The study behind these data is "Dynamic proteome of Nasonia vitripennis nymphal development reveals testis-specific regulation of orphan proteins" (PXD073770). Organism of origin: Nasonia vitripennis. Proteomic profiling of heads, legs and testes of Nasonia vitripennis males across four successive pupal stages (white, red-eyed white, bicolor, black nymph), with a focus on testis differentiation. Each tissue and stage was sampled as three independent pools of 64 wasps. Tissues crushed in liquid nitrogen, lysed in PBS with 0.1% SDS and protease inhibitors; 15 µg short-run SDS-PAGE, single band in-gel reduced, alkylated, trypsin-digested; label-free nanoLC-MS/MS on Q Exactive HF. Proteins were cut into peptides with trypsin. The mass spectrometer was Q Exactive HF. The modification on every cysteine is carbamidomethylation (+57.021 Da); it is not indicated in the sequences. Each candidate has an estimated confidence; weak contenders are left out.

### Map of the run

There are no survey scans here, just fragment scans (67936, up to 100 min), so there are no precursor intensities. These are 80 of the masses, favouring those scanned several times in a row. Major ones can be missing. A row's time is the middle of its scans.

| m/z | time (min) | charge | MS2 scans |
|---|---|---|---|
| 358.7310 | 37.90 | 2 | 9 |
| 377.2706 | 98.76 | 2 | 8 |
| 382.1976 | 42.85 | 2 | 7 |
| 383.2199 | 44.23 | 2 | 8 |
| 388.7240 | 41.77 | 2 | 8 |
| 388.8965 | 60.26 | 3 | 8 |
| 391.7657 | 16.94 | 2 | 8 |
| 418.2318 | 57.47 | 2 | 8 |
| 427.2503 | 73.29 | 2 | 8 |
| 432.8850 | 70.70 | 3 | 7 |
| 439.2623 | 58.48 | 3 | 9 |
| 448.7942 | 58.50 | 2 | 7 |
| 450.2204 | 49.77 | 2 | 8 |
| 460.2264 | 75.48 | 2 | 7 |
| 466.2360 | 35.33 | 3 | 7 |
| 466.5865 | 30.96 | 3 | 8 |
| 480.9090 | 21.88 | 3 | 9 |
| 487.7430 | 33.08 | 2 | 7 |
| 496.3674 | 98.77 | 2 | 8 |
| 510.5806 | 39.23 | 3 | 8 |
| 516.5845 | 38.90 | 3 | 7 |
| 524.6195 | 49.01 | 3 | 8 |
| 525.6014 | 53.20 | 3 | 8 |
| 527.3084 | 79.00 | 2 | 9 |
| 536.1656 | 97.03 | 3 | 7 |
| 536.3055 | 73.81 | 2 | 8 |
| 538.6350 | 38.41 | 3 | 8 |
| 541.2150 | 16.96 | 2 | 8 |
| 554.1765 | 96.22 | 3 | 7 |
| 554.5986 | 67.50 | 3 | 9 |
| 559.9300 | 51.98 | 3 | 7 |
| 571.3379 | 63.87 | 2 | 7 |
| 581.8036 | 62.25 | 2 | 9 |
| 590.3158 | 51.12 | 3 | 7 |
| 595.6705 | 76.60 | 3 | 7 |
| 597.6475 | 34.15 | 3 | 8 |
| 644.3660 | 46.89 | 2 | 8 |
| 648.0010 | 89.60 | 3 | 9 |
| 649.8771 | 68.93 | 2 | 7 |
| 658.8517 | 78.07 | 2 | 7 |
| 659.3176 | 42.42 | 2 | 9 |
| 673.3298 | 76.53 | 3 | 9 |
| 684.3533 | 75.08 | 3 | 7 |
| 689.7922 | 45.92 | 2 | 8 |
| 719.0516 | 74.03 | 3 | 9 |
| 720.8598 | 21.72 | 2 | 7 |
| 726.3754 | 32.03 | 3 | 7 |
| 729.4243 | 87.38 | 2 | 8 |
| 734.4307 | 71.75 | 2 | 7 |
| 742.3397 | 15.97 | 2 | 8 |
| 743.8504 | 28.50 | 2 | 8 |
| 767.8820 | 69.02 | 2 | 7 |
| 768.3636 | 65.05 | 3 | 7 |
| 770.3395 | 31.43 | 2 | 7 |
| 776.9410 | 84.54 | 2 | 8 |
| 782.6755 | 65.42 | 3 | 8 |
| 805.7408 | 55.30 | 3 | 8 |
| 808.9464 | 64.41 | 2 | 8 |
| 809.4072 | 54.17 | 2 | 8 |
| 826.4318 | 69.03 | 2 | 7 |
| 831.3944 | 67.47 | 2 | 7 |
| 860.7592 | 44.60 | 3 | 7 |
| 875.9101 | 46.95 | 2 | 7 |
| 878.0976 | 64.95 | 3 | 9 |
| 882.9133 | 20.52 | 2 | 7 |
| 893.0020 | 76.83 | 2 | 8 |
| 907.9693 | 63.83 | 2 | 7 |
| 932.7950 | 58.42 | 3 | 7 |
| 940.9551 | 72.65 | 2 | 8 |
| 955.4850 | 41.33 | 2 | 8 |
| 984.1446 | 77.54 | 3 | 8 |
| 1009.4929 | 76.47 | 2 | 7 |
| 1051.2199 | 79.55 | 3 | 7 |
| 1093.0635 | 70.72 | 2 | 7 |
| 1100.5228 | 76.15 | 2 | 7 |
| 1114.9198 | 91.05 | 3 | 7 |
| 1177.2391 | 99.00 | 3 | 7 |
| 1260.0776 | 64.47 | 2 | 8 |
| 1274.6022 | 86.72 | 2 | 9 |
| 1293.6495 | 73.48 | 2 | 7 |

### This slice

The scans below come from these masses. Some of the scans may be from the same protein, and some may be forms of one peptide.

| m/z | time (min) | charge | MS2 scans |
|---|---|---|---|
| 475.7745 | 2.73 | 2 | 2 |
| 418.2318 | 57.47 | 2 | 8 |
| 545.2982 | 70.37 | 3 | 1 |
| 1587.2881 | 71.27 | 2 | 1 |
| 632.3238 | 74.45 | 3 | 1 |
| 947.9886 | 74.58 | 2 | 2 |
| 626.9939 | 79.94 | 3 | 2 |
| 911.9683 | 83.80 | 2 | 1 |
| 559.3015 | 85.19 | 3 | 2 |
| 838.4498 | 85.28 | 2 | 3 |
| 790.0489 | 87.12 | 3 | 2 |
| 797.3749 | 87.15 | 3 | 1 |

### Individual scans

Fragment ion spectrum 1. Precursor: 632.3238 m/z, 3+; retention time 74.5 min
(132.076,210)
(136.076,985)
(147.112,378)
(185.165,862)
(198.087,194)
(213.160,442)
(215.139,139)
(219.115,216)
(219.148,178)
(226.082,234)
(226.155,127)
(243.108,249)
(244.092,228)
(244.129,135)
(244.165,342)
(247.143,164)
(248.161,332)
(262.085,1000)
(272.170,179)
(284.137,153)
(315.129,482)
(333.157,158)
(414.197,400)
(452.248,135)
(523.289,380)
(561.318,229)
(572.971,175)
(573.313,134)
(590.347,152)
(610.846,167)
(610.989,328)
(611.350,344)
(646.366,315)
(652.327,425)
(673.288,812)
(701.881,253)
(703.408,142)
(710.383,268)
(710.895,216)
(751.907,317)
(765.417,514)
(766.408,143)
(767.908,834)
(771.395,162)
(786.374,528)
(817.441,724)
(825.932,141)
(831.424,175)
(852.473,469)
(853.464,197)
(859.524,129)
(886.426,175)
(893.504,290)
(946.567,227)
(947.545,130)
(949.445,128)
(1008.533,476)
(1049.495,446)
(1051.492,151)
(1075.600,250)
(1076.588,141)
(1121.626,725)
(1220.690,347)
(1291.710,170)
Peaks accounted for:
y1 +K: 147.11
y2 +T: 248.16
y4 +GF: 452.25
y5 +A: 523.29
y6 +E: 652.33
y7 +L: 765.42
y8 +K: 893.50
y9 +D: 1008.53
y10 +L: 1121.63
y10 2+: 561.32
y11 +V: 1220.69
y11 2+: 610.85
y12 +A: 1291.71
y12 2+: 646.37
y13 2+ +Q: 710.38
y14 2+ +D: 767.91
y15 2+ +V: 817.44
b3 +GGM[Oxidation]: 262.09
y13-NH3 2+: 701.88
b3-CH4SO: 198.09
precursor-CH4SO 3+: 610.99
internal DQA: 315.13
internal VDQA: 414.20
Possible identities: {"GGM[Oxidation]VDQAVLDKLEAGFTK": "99%"}
From: arginine kinase (A0A7M7QZS6)

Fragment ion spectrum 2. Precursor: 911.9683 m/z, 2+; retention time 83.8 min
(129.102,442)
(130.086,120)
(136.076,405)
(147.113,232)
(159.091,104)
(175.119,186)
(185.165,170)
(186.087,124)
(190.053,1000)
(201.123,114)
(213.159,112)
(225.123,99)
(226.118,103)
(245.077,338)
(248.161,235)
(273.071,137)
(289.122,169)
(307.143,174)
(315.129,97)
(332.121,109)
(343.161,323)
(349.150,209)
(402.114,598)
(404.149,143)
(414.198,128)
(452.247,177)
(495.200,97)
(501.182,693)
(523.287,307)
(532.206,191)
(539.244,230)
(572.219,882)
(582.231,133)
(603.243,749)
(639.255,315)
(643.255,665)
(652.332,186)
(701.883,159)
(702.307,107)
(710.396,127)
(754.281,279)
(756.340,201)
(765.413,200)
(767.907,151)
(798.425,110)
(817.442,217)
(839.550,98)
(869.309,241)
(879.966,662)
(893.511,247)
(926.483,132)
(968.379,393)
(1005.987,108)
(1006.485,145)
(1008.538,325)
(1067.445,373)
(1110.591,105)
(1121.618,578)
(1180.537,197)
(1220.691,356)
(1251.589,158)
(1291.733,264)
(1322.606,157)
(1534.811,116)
Against scan 1, the neutral mass is about 72.03 Da lighter. The peaks in common include that scan's y8, y9, y10, y11, y12, y13 2+, y14 2+ and y15 2+. Shifted by that mass: scan 1's b3 to 190.05 (b1 here).
Peaks accounted for:
y1 +K: 147.11
y2 +T: 248.16
y4 +GF: 452.25
y5 +A: 523.29
y6 +E: 652.33
y7 +L: 765.41
y8 +K: 893.51
y9 +D: 1008.54
y10 +L: 1121.62
y11 +V: 1220.69
y12 +A: 1291.73
y13 2+ +Q: 710.40
y14 +D: 1534.81
y14 2+: 767.91
y15 2+ +V: 817.44
b1 +[Acetyl]-M[Oxidation]: 190.05
b2 +V: 289.12
b3 +D: 404.15
b4 +Q: 532.21
b5 +A: 603.24
b6 +V: 702.31
y1-H2O: 129.10
y1-NH3: 130.09
y13-NH3 2+: 701.88
b2-CH4SO: 225.12
b5-CH4SO: 539.24
precursor-CH4SO 2+: 879.97
internal DQA: 315.13
internal VDQ: 343.16
internal VDQA: 414.20
Possible identities: {"[Acetyl]-M[Oxidation]VDQAVLDKLEAGFTK": "99%"}
From: arginine kinase (A0A7M7QZS6)

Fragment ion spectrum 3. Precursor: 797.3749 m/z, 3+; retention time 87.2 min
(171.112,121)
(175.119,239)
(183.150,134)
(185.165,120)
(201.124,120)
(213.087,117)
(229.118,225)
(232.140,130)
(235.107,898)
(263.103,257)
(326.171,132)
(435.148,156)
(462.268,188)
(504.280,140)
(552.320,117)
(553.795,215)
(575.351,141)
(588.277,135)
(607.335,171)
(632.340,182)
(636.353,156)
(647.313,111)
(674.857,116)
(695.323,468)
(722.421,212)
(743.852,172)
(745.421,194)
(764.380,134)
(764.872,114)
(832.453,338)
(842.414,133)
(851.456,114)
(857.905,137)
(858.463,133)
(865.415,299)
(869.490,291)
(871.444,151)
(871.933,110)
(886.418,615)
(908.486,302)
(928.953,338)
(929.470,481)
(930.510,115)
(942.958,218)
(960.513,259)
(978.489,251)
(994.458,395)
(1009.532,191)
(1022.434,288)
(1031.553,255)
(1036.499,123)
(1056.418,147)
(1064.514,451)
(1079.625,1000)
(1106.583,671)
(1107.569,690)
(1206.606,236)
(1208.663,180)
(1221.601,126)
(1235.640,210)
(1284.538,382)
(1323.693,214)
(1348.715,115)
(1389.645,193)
Peaks accounted for: none
Possible identities: unidentified

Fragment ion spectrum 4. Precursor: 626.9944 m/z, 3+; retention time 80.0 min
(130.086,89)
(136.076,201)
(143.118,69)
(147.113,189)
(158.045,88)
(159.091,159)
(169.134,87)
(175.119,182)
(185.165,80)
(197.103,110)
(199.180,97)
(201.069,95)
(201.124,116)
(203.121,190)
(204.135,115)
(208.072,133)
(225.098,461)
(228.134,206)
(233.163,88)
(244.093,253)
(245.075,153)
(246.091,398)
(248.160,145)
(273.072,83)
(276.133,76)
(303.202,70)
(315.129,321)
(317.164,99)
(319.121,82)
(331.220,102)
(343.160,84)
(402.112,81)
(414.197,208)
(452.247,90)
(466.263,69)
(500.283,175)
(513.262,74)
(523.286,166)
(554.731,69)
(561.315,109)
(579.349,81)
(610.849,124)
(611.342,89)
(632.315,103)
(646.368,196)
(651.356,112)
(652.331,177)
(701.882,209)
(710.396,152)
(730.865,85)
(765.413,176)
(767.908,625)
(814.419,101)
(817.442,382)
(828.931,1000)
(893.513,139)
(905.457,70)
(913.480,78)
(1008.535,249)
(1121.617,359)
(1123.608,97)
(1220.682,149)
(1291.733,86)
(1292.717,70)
Compared with scan 1, this peptide measures about 15.99 Da lighter. Recurring here: that scan's y10 2+, y11, y11 2+, y12, y12 2+, y13 2+, y14 2+ and y15 2+. Moved by the same mass: that scan's b3 to 246.09.
Peaks accounted for:
y1 +K: 147.11
y2 +T: 248.16
y4 +GF: 452.25
y5 +A: 523.29
y6 +E: 652.33
y7 +L: 765.41
y8 +K: 893.51
y9 +D: 1008.54
y10 +L: 1121.62
y10 2+: 561.32
y11 +V: 1220.68
y11 2+: 610.85
y12 +A: 1291.73
y12 2+: 646.37
y13 2+ +Q: 710.40
y14 2+ +D: 767.91
y15 2+ +V: 817.44
b3 +GGM: 246.09
y1-NH3: 130.09
y13-NH3 2+: 701.88
internal AGF: 276.13
internal DQA: 315.13
internal VDQ: 343.16
internal VDQA: 414.20
Possible identities: {"GGMVDQAVLDKLEAGFTK": "99%"}
From: arginine kinase (A0A7M7QZS6)

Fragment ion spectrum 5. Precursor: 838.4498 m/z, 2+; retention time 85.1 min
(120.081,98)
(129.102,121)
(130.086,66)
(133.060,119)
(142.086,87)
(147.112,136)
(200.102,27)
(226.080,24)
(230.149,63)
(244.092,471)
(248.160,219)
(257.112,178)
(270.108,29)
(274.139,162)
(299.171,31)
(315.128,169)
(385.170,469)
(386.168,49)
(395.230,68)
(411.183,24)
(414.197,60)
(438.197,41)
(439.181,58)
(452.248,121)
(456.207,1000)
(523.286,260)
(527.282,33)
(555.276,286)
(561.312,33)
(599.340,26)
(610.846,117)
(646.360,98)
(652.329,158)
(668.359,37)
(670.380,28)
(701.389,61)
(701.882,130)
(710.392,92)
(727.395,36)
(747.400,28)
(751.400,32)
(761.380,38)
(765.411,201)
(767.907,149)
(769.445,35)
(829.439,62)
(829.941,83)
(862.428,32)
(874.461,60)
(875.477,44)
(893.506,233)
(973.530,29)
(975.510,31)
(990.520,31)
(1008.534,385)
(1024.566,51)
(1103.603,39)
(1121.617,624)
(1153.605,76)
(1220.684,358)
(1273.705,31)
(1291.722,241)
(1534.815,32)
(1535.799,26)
Compared with scan 2, the neutral mass is about 147.04 Da lighter. Shared peaks include that scan's y8, y9, y10, y11, y12, y13 2+, y14 and y14 2+. Shifted by that mass: scan 2's b2 to 142.09 (b1 here), b3 to 257.11 (b2 here), b4 to 385.17 (b3 here), b5 to 456.21 (b4 here), b6 to 555.28 (b5 here).
Peaks accounted for:
y1 +K: 147.11
y2 +T: 248.16
y3 +F: 395.23
y4 +G: 452.25
y5 +A: 523.29
y6 +E: 652.33
y7 +L: 765.41
y8 +K: 893.51
y9 +D: 1008.53
y10 +L: 1121.62
y10 2+: 561.31
y11 +V: 1220.68
y11 2+: 610.85
y12 +A: 1291.72
y12 2+: 646.36
y13 2+ +Q: 710.39
y14 +D: 1534.82
y14 2+: 767.91
b1 +[Acetyl]-V: 142.09
b2 +D: 257.11
b3 +Q: 385.17
b4 +A: 456.21
b5 +V: 555.28
b6 +L: 668.36
b9 +DKL: 1024.57
b10 +E: 1153.61
y1-H2O: 129.10
y1-NH3: 130.09
y2-H2O: 230.15
y7-H2O: 747.40
y9-H2O: 990.52
y10-H2O: 1103.60
y12-H2O: 1273.71
y13-H2O 2+: 701.39
y13-NH3 2+: 701.88
b4-H2O: 438.20
b4-NH3: 439.18
a5: 527.28
precursor-H2O 2+: 829.44
internal QA: 200.10
internal DQ: 244.09
internal QAV: 299.17
internal DQA: 315.13
internal DQAV: 414.20
immonium F: 120.08
precursor-H2O 2+ isotope: 829.94
Possible identities: {"[Acetyl]-VDQAVLDKLEAGFTK": "99%"}
From: arginine kinase (A0A7M7QZS6)

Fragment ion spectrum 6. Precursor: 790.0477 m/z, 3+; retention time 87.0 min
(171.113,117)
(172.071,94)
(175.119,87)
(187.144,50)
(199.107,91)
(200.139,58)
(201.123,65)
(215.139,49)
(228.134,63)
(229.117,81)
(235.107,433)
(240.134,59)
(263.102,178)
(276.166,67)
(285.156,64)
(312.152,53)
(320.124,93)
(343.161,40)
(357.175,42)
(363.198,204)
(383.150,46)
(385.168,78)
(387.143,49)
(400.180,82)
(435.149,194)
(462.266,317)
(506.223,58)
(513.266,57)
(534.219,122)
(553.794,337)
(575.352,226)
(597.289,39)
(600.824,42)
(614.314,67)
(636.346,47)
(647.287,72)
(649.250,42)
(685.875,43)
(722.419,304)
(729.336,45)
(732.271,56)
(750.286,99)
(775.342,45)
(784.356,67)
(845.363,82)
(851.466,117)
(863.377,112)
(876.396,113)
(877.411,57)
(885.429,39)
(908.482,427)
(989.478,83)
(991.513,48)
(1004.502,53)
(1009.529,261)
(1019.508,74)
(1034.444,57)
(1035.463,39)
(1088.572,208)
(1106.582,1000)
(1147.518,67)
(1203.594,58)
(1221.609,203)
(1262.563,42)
Peaks accounted for:
y1 +R: 175.12
y2 +T: 276.17
y3 +S: 363.20
y4 +V: 462.27
y5 +I: 575.35
y6 +F: 722.42
y7 +E: 851.47
y8 +G: 908.48
y9 +T: 1009.53
y10 +P: 1106.58
y10 2+: 553.79
y11 +D: 1221.61
b2 +DF: 263.10
b3 +G: 320.12
b4 +D: 435.15
b5 +V: 534.22
b6 +D: 649.25
b7 +T: 750.29
b8 +L: 863.38
b10 +GN: 1034.44
b11 +L: 1147.52
y9-H2O: 991.51
y10-H2O: 1088.57
y11-H2O: 1203.59
b8-H2O: 845.36
a2: 235.11
a5: 506.22
internal LG: 171.11
internal GN: 172.07
internal TL-CO: 187.14
internal PT: 199.11
internal NL-CO: 200.14
internal LD-CO: 201.12
internal TL: 215.14
internal NL: 228.13
internal LD: 229.12
internal LGN: 285.16
internal NLD: 343.16
internal PTGE: 385.17
internal GNLD: 400.18
Possible identities: {"DFGDVDTLGNLDPTGEFIVSTR": "99%"}
From: arginine kinase (A0A7M7QZS6)

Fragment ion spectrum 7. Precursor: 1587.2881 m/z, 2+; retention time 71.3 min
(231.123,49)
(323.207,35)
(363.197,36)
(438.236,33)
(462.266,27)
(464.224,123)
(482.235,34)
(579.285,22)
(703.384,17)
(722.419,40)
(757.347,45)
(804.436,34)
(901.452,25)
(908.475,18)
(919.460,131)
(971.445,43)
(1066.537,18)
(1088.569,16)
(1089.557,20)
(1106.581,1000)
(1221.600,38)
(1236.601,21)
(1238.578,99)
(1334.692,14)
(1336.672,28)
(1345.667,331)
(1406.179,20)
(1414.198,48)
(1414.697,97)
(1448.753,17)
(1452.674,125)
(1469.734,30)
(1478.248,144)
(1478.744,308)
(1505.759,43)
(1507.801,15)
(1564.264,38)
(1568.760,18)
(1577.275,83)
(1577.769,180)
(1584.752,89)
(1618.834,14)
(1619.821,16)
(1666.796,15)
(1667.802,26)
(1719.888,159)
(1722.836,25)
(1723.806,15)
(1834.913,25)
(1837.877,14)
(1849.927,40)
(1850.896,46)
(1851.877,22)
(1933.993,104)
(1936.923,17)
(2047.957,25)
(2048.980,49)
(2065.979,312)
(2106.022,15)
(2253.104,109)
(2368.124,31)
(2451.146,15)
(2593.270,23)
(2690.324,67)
Peaks accounted for:
y3 +STR: 363.20
y4 +V: 462.27
y6 +FI: 722.42
y8 +GE: 908.48
y10 +PT: 1106.58
y11 +D: 1221.60
y12 +L: 1334.69
y14 +GN: 1505.76
y15 +L: 1618.83
y16 +T: 1719.89
y17 +D: 1834.91
y18 +V: 1933.99
y20 +GD: 2106.02
y21 +F: 2253.10
y22 +D: 2368.12
y24 +PK: 2593.27
y25 +P: 2690.32
y25 2+: 1345.67
y26 2+ +H: 1414.20
y27 2+ +K: 1478.25
b4: 482.24
b5 +P: 579.29
b7 +PK: 804.44
b8 +D: 919.46
b9 +F: 1066.54
b11 +GD: 1238.58
b13 +VD: 1452.67
b15 +TL: 1666.80
b17 +GN: 1837.88
b19 +LD: 2065.98
y10-H2O: 1088.57
y10-NH3: 1089.56
y25-H2O 2+: 1336.67
y27-NH3 2+: 1469.73
b4-H2O: 464.22
b8-H2O: 901.45
b19-H2O: 2047.96
precursor-H2O 2+: 1577.28
precursor-NH3 2+: 1577.77
internal PPK: 323.21
internal PPKD: 438.24
y26 2+ isotope: 1414.70
y27 2+ isotope: 1478.74
b15 isotope: 1667.80
Possible identities: {"TDKHPPKDFGDVDTLGNLDPTGEFIVSTR selected as M+2": "99%"}
From: arginine kinase (A0A7M7QZS6)

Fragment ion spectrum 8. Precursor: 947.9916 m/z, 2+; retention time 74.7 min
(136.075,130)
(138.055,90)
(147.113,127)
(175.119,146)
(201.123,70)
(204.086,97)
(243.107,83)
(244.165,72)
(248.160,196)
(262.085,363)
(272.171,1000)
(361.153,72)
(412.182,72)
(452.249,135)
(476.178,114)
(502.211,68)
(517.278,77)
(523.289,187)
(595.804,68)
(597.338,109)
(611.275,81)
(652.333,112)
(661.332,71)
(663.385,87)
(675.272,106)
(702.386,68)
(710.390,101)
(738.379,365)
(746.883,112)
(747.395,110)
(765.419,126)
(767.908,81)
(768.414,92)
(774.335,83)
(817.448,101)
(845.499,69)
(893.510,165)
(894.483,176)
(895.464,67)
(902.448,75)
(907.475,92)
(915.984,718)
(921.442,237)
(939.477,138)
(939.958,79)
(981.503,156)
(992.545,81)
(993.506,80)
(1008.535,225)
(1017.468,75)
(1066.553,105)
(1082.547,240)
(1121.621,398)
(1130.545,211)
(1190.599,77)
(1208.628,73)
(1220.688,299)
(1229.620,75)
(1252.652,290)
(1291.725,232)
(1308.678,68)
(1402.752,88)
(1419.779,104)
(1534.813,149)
Same neutral mass as scan 1, in a different charge state and at about the same time. Recurring here: scan 1's y8, y9, y10, y11, y12, y13 2+, y14 2+ and y15 2+.
Peaks accounted for:
y1 +K: 147.11
y2 +T: 248.16
y4 +GF: 452.25
y5 +A: 523.29
y6 +E: 652.33
y7 +L: 765.42
y8 +K: 893.51
y9 +D: 1008.54
y10 +L: 1121.62
y11 +V: 1220.69
y12 +A: 1291.73
y13 +Q: 1419.78
y13 2+: 710.39
y14 +D: 1534.81
y14 2+: 767.91
y15 2+ +V: 817.45
b3 +GGM[Oxidation]: 262.09
b4 +V: 361.15
b5 +D: 476.18
b7 +QA: 675.27
b8 +V: 774.34
b11 +LDK: 1130.55
y7-H2O: 747.40
y13-NH3: 1402.75
b5-CH4SO: 412.18
b7-CH4SO: 611.28
b11-CH4SO: 1066.55
b13-CH4SO: 1308.68
precursor-CH4SO 2+: 915.98
precursor-NH3 2+: 939.48
y14 2+ isotope: 768.41
Possible identities: {"GGM[Oxidation]VDQAVLDKLEAGFTK": "90%"}
From: arginine kinase (A0A7M7QZS6)
Probably mixed in: ELHGLITVESEVNAVGITSGVPDEHIK [z=3] - b6 663.39, y6 738.38, y9 981.50, b9 992.55, y10 1082.55, y12 1252.65

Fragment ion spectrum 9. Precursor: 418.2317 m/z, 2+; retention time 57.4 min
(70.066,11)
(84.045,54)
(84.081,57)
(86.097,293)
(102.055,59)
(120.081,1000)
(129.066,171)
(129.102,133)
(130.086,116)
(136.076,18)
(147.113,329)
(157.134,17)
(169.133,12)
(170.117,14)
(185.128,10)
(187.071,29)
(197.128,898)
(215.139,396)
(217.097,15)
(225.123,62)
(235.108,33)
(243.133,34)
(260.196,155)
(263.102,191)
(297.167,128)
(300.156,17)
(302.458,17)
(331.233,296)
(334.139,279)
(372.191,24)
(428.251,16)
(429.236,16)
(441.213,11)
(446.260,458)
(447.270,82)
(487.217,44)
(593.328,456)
Peaks accounted for:
y1 +K: 147.11
y2 +L: 260.20
y3 +A: 331.23
y4 +D: 446.26
y5 +F: 593.33
y5 2+: 297.17
b2 +EI: 243.13
y1-H2O: 129.10
y1-NH3: 130.09
y4-H2O: 428.25
y4-NH3: 429.24
b2-H2O: 225.12
b3-H2O: 372.19
b4-H2O: 487.22
a1: 102.06
a2: 215.14
internal AL-CO: 157.13
internal AL: 185.13
internal DA: 187.07
internal FD-CO: 235.11
internal FD: 263.10
internal DAL: 300.16
internal FDA: 334.14
immonium E-H2O: 84.05
immonium K-NH3: 84.08
immonium L/I: 86.10
immonium F: 120.08
Possible identities: {"EIFDALK": "99%"}
From: arginine kinase (A0A7M7QZS6)

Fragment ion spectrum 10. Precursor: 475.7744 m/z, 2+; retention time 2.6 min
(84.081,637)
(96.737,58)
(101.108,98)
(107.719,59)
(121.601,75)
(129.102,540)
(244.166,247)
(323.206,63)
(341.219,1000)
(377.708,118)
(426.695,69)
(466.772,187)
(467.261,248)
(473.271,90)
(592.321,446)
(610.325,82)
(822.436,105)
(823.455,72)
Peaks accounted for:
y2 +PK: 244.17
y3 +P: 341.22
y7: 822.44
b4: 473.27
b5 +H: 610.33
y1-H2O: 129.10
y3-H2O: 323.21
b5-H2O: 592.32
a1: 101.11
precursor-H2O 2+: 466.77
precursor-NH3 2+: 467.26
immonium K-NH3: 84.08
Possible identities: {"KTDKHPPK": "99%"}
From: arginine kinase (A0A7M7QZS6)

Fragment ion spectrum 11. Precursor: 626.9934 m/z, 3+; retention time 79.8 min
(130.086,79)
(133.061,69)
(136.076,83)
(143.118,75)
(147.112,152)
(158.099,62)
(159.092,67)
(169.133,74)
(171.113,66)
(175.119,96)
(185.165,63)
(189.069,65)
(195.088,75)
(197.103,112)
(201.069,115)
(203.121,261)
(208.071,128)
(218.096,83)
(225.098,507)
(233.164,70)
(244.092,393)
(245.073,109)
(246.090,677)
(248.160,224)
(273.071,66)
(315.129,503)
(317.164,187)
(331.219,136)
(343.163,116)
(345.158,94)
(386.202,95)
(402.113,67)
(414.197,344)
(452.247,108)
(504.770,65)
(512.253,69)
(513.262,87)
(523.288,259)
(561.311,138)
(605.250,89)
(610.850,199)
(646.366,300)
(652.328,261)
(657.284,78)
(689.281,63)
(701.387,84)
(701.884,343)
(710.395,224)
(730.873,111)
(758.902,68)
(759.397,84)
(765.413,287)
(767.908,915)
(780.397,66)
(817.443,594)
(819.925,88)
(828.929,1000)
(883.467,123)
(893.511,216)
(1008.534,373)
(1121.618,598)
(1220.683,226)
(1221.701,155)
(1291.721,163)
The same precursor as scan 4 and at about the same time. Recurring here: that scan's y10 2+, y11, y11 2+, y12, y12 2+, y13 2+, y14 2+ and y15 2+.
Peaks accounted for:
y1 +K: 147.11
y2 +T: 248.16
y4 +GF: 452.25
y5 +A: 523.29
y6 +E: 652.33
y7 +L: 765.41
y8 +K: 893.51
y9 +D: 1008.53
y9 2+: 504.77
y10 +L: 1121.62
y10 2+: 561.31
y11 +V: 1220.68
y11 2+: 610.85
y12 +A: 1291.72
y12 2+: 646.37
y13 2+ +Q: 710.40
y14 2+ +D: 767.91
y15 2+ +V: 817.44
b3 +GGM: 246.09
b4 +V: 345.16
y1-NH3: 130.09
y13-H2O 2+: 701.39
y13-NH3 2+: 701.88
y14-H2O 2+: 758.90
y14-NH3 2+: 759.40
a3: 218.10
a4: 317.16
internal AV-CO: 143.12
internal AV: 171.11
internal GM: 189.07
internal DQ: 244.09
internal DQA: 315.13
internal VDQ: 343.16
internal VDQA: 414.20
Possible identities: {"GGMVDQAVLDKLEAGFTK": "99%"}
From: arginine kinase (A0A7M7QZS6)

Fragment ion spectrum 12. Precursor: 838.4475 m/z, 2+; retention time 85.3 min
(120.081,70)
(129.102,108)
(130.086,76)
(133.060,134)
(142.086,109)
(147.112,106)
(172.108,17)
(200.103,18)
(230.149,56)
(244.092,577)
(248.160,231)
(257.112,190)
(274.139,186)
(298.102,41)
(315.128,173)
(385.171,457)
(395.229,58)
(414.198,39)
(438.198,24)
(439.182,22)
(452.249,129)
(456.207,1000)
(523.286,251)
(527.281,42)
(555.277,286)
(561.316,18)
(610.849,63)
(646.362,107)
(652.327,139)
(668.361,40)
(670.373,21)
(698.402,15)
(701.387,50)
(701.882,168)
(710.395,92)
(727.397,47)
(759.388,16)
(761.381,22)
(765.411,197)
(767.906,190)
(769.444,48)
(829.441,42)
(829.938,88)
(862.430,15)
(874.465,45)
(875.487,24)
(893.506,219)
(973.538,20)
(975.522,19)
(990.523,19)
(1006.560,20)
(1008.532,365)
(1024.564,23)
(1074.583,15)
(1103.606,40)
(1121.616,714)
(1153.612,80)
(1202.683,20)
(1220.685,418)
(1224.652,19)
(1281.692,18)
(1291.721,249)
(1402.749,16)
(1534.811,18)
Same precursor as scan 5 and at about the same time. Recurring here: that scan's y10 2+, y11, y11 2+, y12, y12 2+, y13 2+, y14 and y14 2+.
Peaks accounted for:
y1 +K: 147.11
y2 +T: 248.16
y3 +F: 395.23
y4 +G: 452.25
y5 +A: 523.29
y6 +E: 652.33
y7 +L: 765.41
y8 +K: 893.51
y9 +D: 1008.53
y10 +L: 1121.62
y10 2+: 561.32
y11 +V: 1220.69
y11 2+: 610.85
y12 +A: 1291.72
y12 2+: 646.36
y13 2+ +Q: 710.40
y14 +D: 1534.81
y14 2+: 767.91
b1 +[Acetyl]-V: 142.09
b2 +D: 257.11
b3 +Q: 385.17
b4 +A: 456.21
b5 +V: 555.28
b6 +L: 668.36
b9 +DKL: 1024.56
b10 +E: 1153.61
b11 +A: 1224.65
y1-H2O: 129.10
y1-NH3: 130.09
y2-H2O: 230.15
y9-H2O: 990.52
y10-H2O: 1103.61
y11-H2O: 1202.68
y13-NH3: 1402.75
y13-H2O 2+: 701.39
y13-NH3 2+: 701.88
y14-NH3 2+: 759.39
b4-H2O: 438.20
b4-NH3: 439.18
b9-H2O: 1006.56
a5: 527.28
precursor-H2O 2+: 829.44
precursor-NH3 2+: 829.94
internal QA-CO: 172.11
internal QA: 200.10
internal DQ: 244.09
internal DQA: 315.13
internal DQAV: 414.20
immonium F: 120.08
Possible identities: {"[Acetyl]-VDQAVLDKLEAGFTK": "99%"}
From: arginine kinase (A0A7M7QZS6)

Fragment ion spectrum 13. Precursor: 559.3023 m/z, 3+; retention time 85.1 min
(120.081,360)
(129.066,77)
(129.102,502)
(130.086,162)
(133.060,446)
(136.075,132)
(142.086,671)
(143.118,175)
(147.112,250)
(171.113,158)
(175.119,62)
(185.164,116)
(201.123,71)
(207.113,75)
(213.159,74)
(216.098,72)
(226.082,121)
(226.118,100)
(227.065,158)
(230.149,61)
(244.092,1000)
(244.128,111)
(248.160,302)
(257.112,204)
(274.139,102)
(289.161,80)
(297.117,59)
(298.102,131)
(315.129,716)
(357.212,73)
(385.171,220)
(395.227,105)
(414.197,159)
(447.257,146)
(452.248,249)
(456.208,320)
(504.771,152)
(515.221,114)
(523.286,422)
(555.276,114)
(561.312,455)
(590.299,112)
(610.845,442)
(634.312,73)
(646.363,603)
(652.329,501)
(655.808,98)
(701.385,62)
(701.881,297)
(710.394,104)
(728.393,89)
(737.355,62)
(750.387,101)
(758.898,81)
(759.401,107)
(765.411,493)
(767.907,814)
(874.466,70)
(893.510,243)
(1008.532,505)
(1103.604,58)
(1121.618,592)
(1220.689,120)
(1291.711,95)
Same neutral mass as scan 5, in a different charge state and at about the same time. Recurring here: that scan's y10, y10 2+, y11, y11 2+, y12, y12 2+, y13 2+ and y14 2+.
Peaks accounted for:
y1 +K: 147.11
y2 +T: 248.16
y3 +F: 395.23
y4 +G: 452.25
y5 +A: 523.29
y6 +E: 652.33
y7 +L: 765.41
y8 +K: 893.51
y8 2+: 447.26
y9 +D: 1008.53
y9 2+: 504.77
y10 +L: 1121.62
y10 2+: 561.31
y11 +V: 1220.69
y11 2+: 610.85
y12 +A: 1291.71
y12 2+: 646.36
y13 2+ +Q: 710.39
y14 2+ +D: 767.91
b1 +[Acetyl]-V: 142.09
b2 +D: 257.11
b3 +Q: 385.17
b4 +A: 456.21
b5 +V: 555.28
y1-H2O: 129.10
y1-NH3: 130.09
y2-H2O: 230.15
y6-H2O: 634.31
y10-H2O: 1103.60
y13-H2O 2+: 701.39
y13-NH3 2+: 701.88
y14-H2O 2+: 758.90
y14-NH3 2+: 759.40
internal AG: 129.07
internal AV-CO: 143.12
internal AV: 171.11
internal VL-CO: 185.16
internal VL: 213.16
internal DQ-CO: 216.10
internal DQ: 244.09
internal DK: 244.13
internal DQA: 315.13
internal LDK: 357.21
internal DQAV: 414.20
immonium F: 120.08
Possible identities: {"[Acetyl]-VDQAVLDKLEAGFTK": "99%"}
From: arginine kinase (A0A7M7QZS6)

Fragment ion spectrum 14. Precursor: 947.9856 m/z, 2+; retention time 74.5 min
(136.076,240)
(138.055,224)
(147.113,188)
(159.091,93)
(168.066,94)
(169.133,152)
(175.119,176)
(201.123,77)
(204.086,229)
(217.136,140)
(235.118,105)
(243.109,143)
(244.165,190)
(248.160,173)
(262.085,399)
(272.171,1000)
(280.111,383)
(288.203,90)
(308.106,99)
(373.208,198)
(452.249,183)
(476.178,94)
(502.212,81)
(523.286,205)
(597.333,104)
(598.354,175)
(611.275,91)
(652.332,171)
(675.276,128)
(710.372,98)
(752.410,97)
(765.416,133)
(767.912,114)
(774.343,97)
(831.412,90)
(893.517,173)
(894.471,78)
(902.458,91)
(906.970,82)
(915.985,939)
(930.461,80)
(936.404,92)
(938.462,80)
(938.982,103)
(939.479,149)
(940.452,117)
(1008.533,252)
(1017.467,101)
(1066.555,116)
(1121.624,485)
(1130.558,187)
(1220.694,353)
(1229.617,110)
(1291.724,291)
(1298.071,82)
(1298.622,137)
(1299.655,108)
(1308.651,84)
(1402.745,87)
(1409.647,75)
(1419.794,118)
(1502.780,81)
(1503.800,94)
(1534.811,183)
Same neutral mass as scan 1, in a different charge state and at about the same time. Recurring here: scan 1's y6, y7, y8, y9, y10, y11, y12 and y14 2+.
Peaks accounted for:
y1 +K: 147.11
y2 +T: 248.16
y4 +GF: 452.25
y5 +A: 523.29
y6 +E: 652.33
y7 +L: 765.42
y8 +K: 893.52
y9 +D: 1008.53
y10 +L: 1121.62
y11 +V: 1220.69
y12 +A: 1291.72
y13 +Q: 1419.79
y14 +D: 1534.81
y14 2+: 767.91
b3 +GGM[Oxidation]: 262.09
b5 +VD: 476.18
b7 +QA: 675.28
b8 +V: 774.34
b11 +LDK: 1130.56
y13-NH3: 1402.75
b7-CH4SO: 611.28
b10-CH4SO: 938.46
b11-CH4SO: 1066.56
precursor-CH4SO 2+: 915.99
precursor-H2O 2+: 938.98
precursor-NH3 2+: 939.48
Possible identities: {"GGM[Oxidation]VDQAVLDKLEAGFTK": "99%"}
From: arginine kinase (A0A7M7QZS6)

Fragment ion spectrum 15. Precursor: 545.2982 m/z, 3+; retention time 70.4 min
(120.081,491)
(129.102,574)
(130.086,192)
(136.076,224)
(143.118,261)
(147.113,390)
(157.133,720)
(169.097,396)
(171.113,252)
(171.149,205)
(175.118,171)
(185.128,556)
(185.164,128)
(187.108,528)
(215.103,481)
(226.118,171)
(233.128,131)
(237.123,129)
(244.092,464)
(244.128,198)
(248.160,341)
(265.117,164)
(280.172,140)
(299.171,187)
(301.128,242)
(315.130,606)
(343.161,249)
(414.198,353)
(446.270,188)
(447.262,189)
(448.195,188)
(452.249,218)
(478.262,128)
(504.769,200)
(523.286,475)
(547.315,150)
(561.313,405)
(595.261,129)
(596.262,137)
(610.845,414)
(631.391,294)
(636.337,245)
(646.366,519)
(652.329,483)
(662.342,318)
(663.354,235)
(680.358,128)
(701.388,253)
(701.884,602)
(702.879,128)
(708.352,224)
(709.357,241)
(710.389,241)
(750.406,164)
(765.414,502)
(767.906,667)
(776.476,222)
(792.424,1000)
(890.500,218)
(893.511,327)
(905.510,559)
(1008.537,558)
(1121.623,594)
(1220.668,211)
Against scan 12, the neutral mass is about 42.01 Da lighter. Shared peaks include that scan's y8, y9, y10, y10 2+, y11 2+, y12 2+, y13 2+ and y14 2+. Shifted by that mass: that scan's b2 to 215.10, b3 to 343.16, b4 to 414.20.
Peaks accounted for:
y1 +K: 147.11
y2 +T: 248.16
y4 +GF: 452.25
y5 +A: 523.29
y6 +E: 652.33
y7 +L: 765.41
y8 +K: 893.51
y8 2+: 447.26
y9 +D: 1008.54
y9 2+: 504.77
y10 +L: 1121.62
y10 2+: 561.31
y11 2+ +V: 610.85
y12 2+ +A: 646.37
y13 2+ +Q: 710.39
y14 2+ +D: 767.91
b2 +VD: 215.10
b3 +Q: 343.16
b4 +A: 414.20
y1-H2O: 129.10
y1-NH3: 130.09
y13-H2O 2+: 701.39
y13-NH3 2+: 701.88
a2: 187.11
internal AV-CO: 143.12
internal AV: 171.11
internal DQ: 244.09
internal DK: 244.13
internal QAV: 299.17
internal DQA: 315.13
immonium F: 120.08
Possible identities: {"VDQAVLDKLEAGFTK": "99%"}
From: arginine kinase (A0A7M7QZS6)
Probably mixed in: YHFFLPYDTTAVR [z=3] - y1 175.12, b2 301.13, y4 446.27, b3 448.20, y5 547.32, y6 662.34, b5 708.35

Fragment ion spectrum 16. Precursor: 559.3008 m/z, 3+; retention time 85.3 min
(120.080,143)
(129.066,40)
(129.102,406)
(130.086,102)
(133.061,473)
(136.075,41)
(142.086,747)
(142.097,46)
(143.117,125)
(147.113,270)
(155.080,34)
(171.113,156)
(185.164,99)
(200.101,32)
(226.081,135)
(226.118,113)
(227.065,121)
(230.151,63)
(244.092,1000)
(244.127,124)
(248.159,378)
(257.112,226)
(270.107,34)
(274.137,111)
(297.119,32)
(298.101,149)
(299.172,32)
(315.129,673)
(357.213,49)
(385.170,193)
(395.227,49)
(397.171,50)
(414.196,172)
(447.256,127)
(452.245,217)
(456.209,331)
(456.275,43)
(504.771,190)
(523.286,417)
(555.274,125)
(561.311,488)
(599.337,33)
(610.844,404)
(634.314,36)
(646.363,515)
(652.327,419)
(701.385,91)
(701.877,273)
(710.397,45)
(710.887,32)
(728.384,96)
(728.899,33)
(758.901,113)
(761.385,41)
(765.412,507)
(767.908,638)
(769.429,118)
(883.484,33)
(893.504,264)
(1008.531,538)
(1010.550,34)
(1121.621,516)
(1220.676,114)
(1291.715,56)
The same neutral mass as scan 12, at another charge and at about the same time. Shared peaks include that scan's y10, y10 2+, y11, y11 2+, y12, y12 2+, y13 2+ and y14 2+.
Peaks accounted for:
y1 +K: 147.11
y2 +T: 248.16
y3 +F: 395.23
y4 +G: 452.25
y5 +A: 523.29
y6 +E: 652.33
y7 +L: 765.41
y8 +K: 893.50
y8 2+: 447.26
y9 +D: 1008.53
y9 2+: 504.77
y10 +L: 1121.62
y10 2+: 561.31
y11 +V: 1220.68
y11 2+: 610.84
y12 +A: 1291.72
y12 2+: 646.36
y13 2+ +Q: 710.40
y14 2+ +D: 767.91
b1 +[Acetyl]-V: 142.09
b2 +D: 257.11
b3 +Q: 385.17
b4 +A: 456.21
b5 +V: 555.27
y1-H2O: 129.10
y1-NH3: 130.09
y2-H2O: 230.15
y6-H2O: 634.31
y13-H2O 2+: 701.39
y13-NH3 2+: 701.88
y14-H2O 2+: 758.90
internal AG: 129.07
internal AV-CO: 143.12
internal AV: 171.11
internal QA: 200.10
internal DQ: 244.09
internal DK: 244.13
internal QAV: 299.17
internal DQA: 315.13
internal LDK: 357.21
internal DQAV: 414.20
immonium F: 120.08
Possible identities: {"[Acetyl]-VDQAVLDKLEAGFTK": "99%"}
From: arginine kinase (A0A7M7QZS6)

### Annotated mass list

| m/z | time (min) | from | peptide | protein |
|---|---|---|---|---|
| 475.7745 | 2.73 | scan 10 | KTDKHPPK | arginine kinase (A0A7M7QZS6) |
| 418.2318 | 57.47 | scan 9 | EIFDALK | arginine kinase (A0A7M7QZS6) |
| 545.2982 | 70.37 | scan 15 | VDQAVLDKLEAGFTK | arginine kinase (A0A7M7QZS6) |
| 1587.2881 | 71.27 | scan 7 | TDKHPPKDFGDVDTLGNLDPTGEFIVSTR selected as M+2 | arginine kinase (A0A7M7QZS6) |
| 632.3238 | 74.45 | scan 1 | GGM[Oxidation]VDQAVLDKLEAGFTK | arginine kinase (A0A7M7QZS6) |
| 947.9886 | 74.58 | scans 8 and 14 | GGM[Oxidation]VDQAVLDKLEAGFTK | arginine kinase (A0A7M7QZS6) |
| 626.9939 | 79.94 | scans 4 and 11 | GGMVDQAVLDKLEAGFTK | arginine kinase (A0A7M7QZS6) |
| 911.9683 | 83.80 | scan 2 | [Acetyl]-M[Oxidation]VDQAVLDKLEAGFTK | arginine kinase (A0A7M7QZS6) |
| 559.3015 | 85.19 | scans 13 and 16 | [Acetyl]-VDQAVLDKLEAGFTK | arginine kinase (A0A7M7QZS6) |
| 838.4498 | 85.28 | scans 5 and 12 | [Acetyl]-VDQAVLDKLEAGFTK | arginine kinase (A0A7M7QZS6) |
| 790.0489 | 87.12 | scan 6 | DFGDVDTLGNLDPTGEFIVSTR | arginine kinase (A0A7M7QZS6) |
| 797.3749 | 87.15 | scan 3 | unlabelled | - |

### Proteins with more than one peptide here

- Scans 1, 2, 4, 5, 6, 7, 8, 9, 10, 11, 12, 13, 14, 15 and 16: 7 peptides of arginine kinase (A0A7M7QZS6). These scans cover residues 46-63, 80-86 and 141-170 of its 402 residues.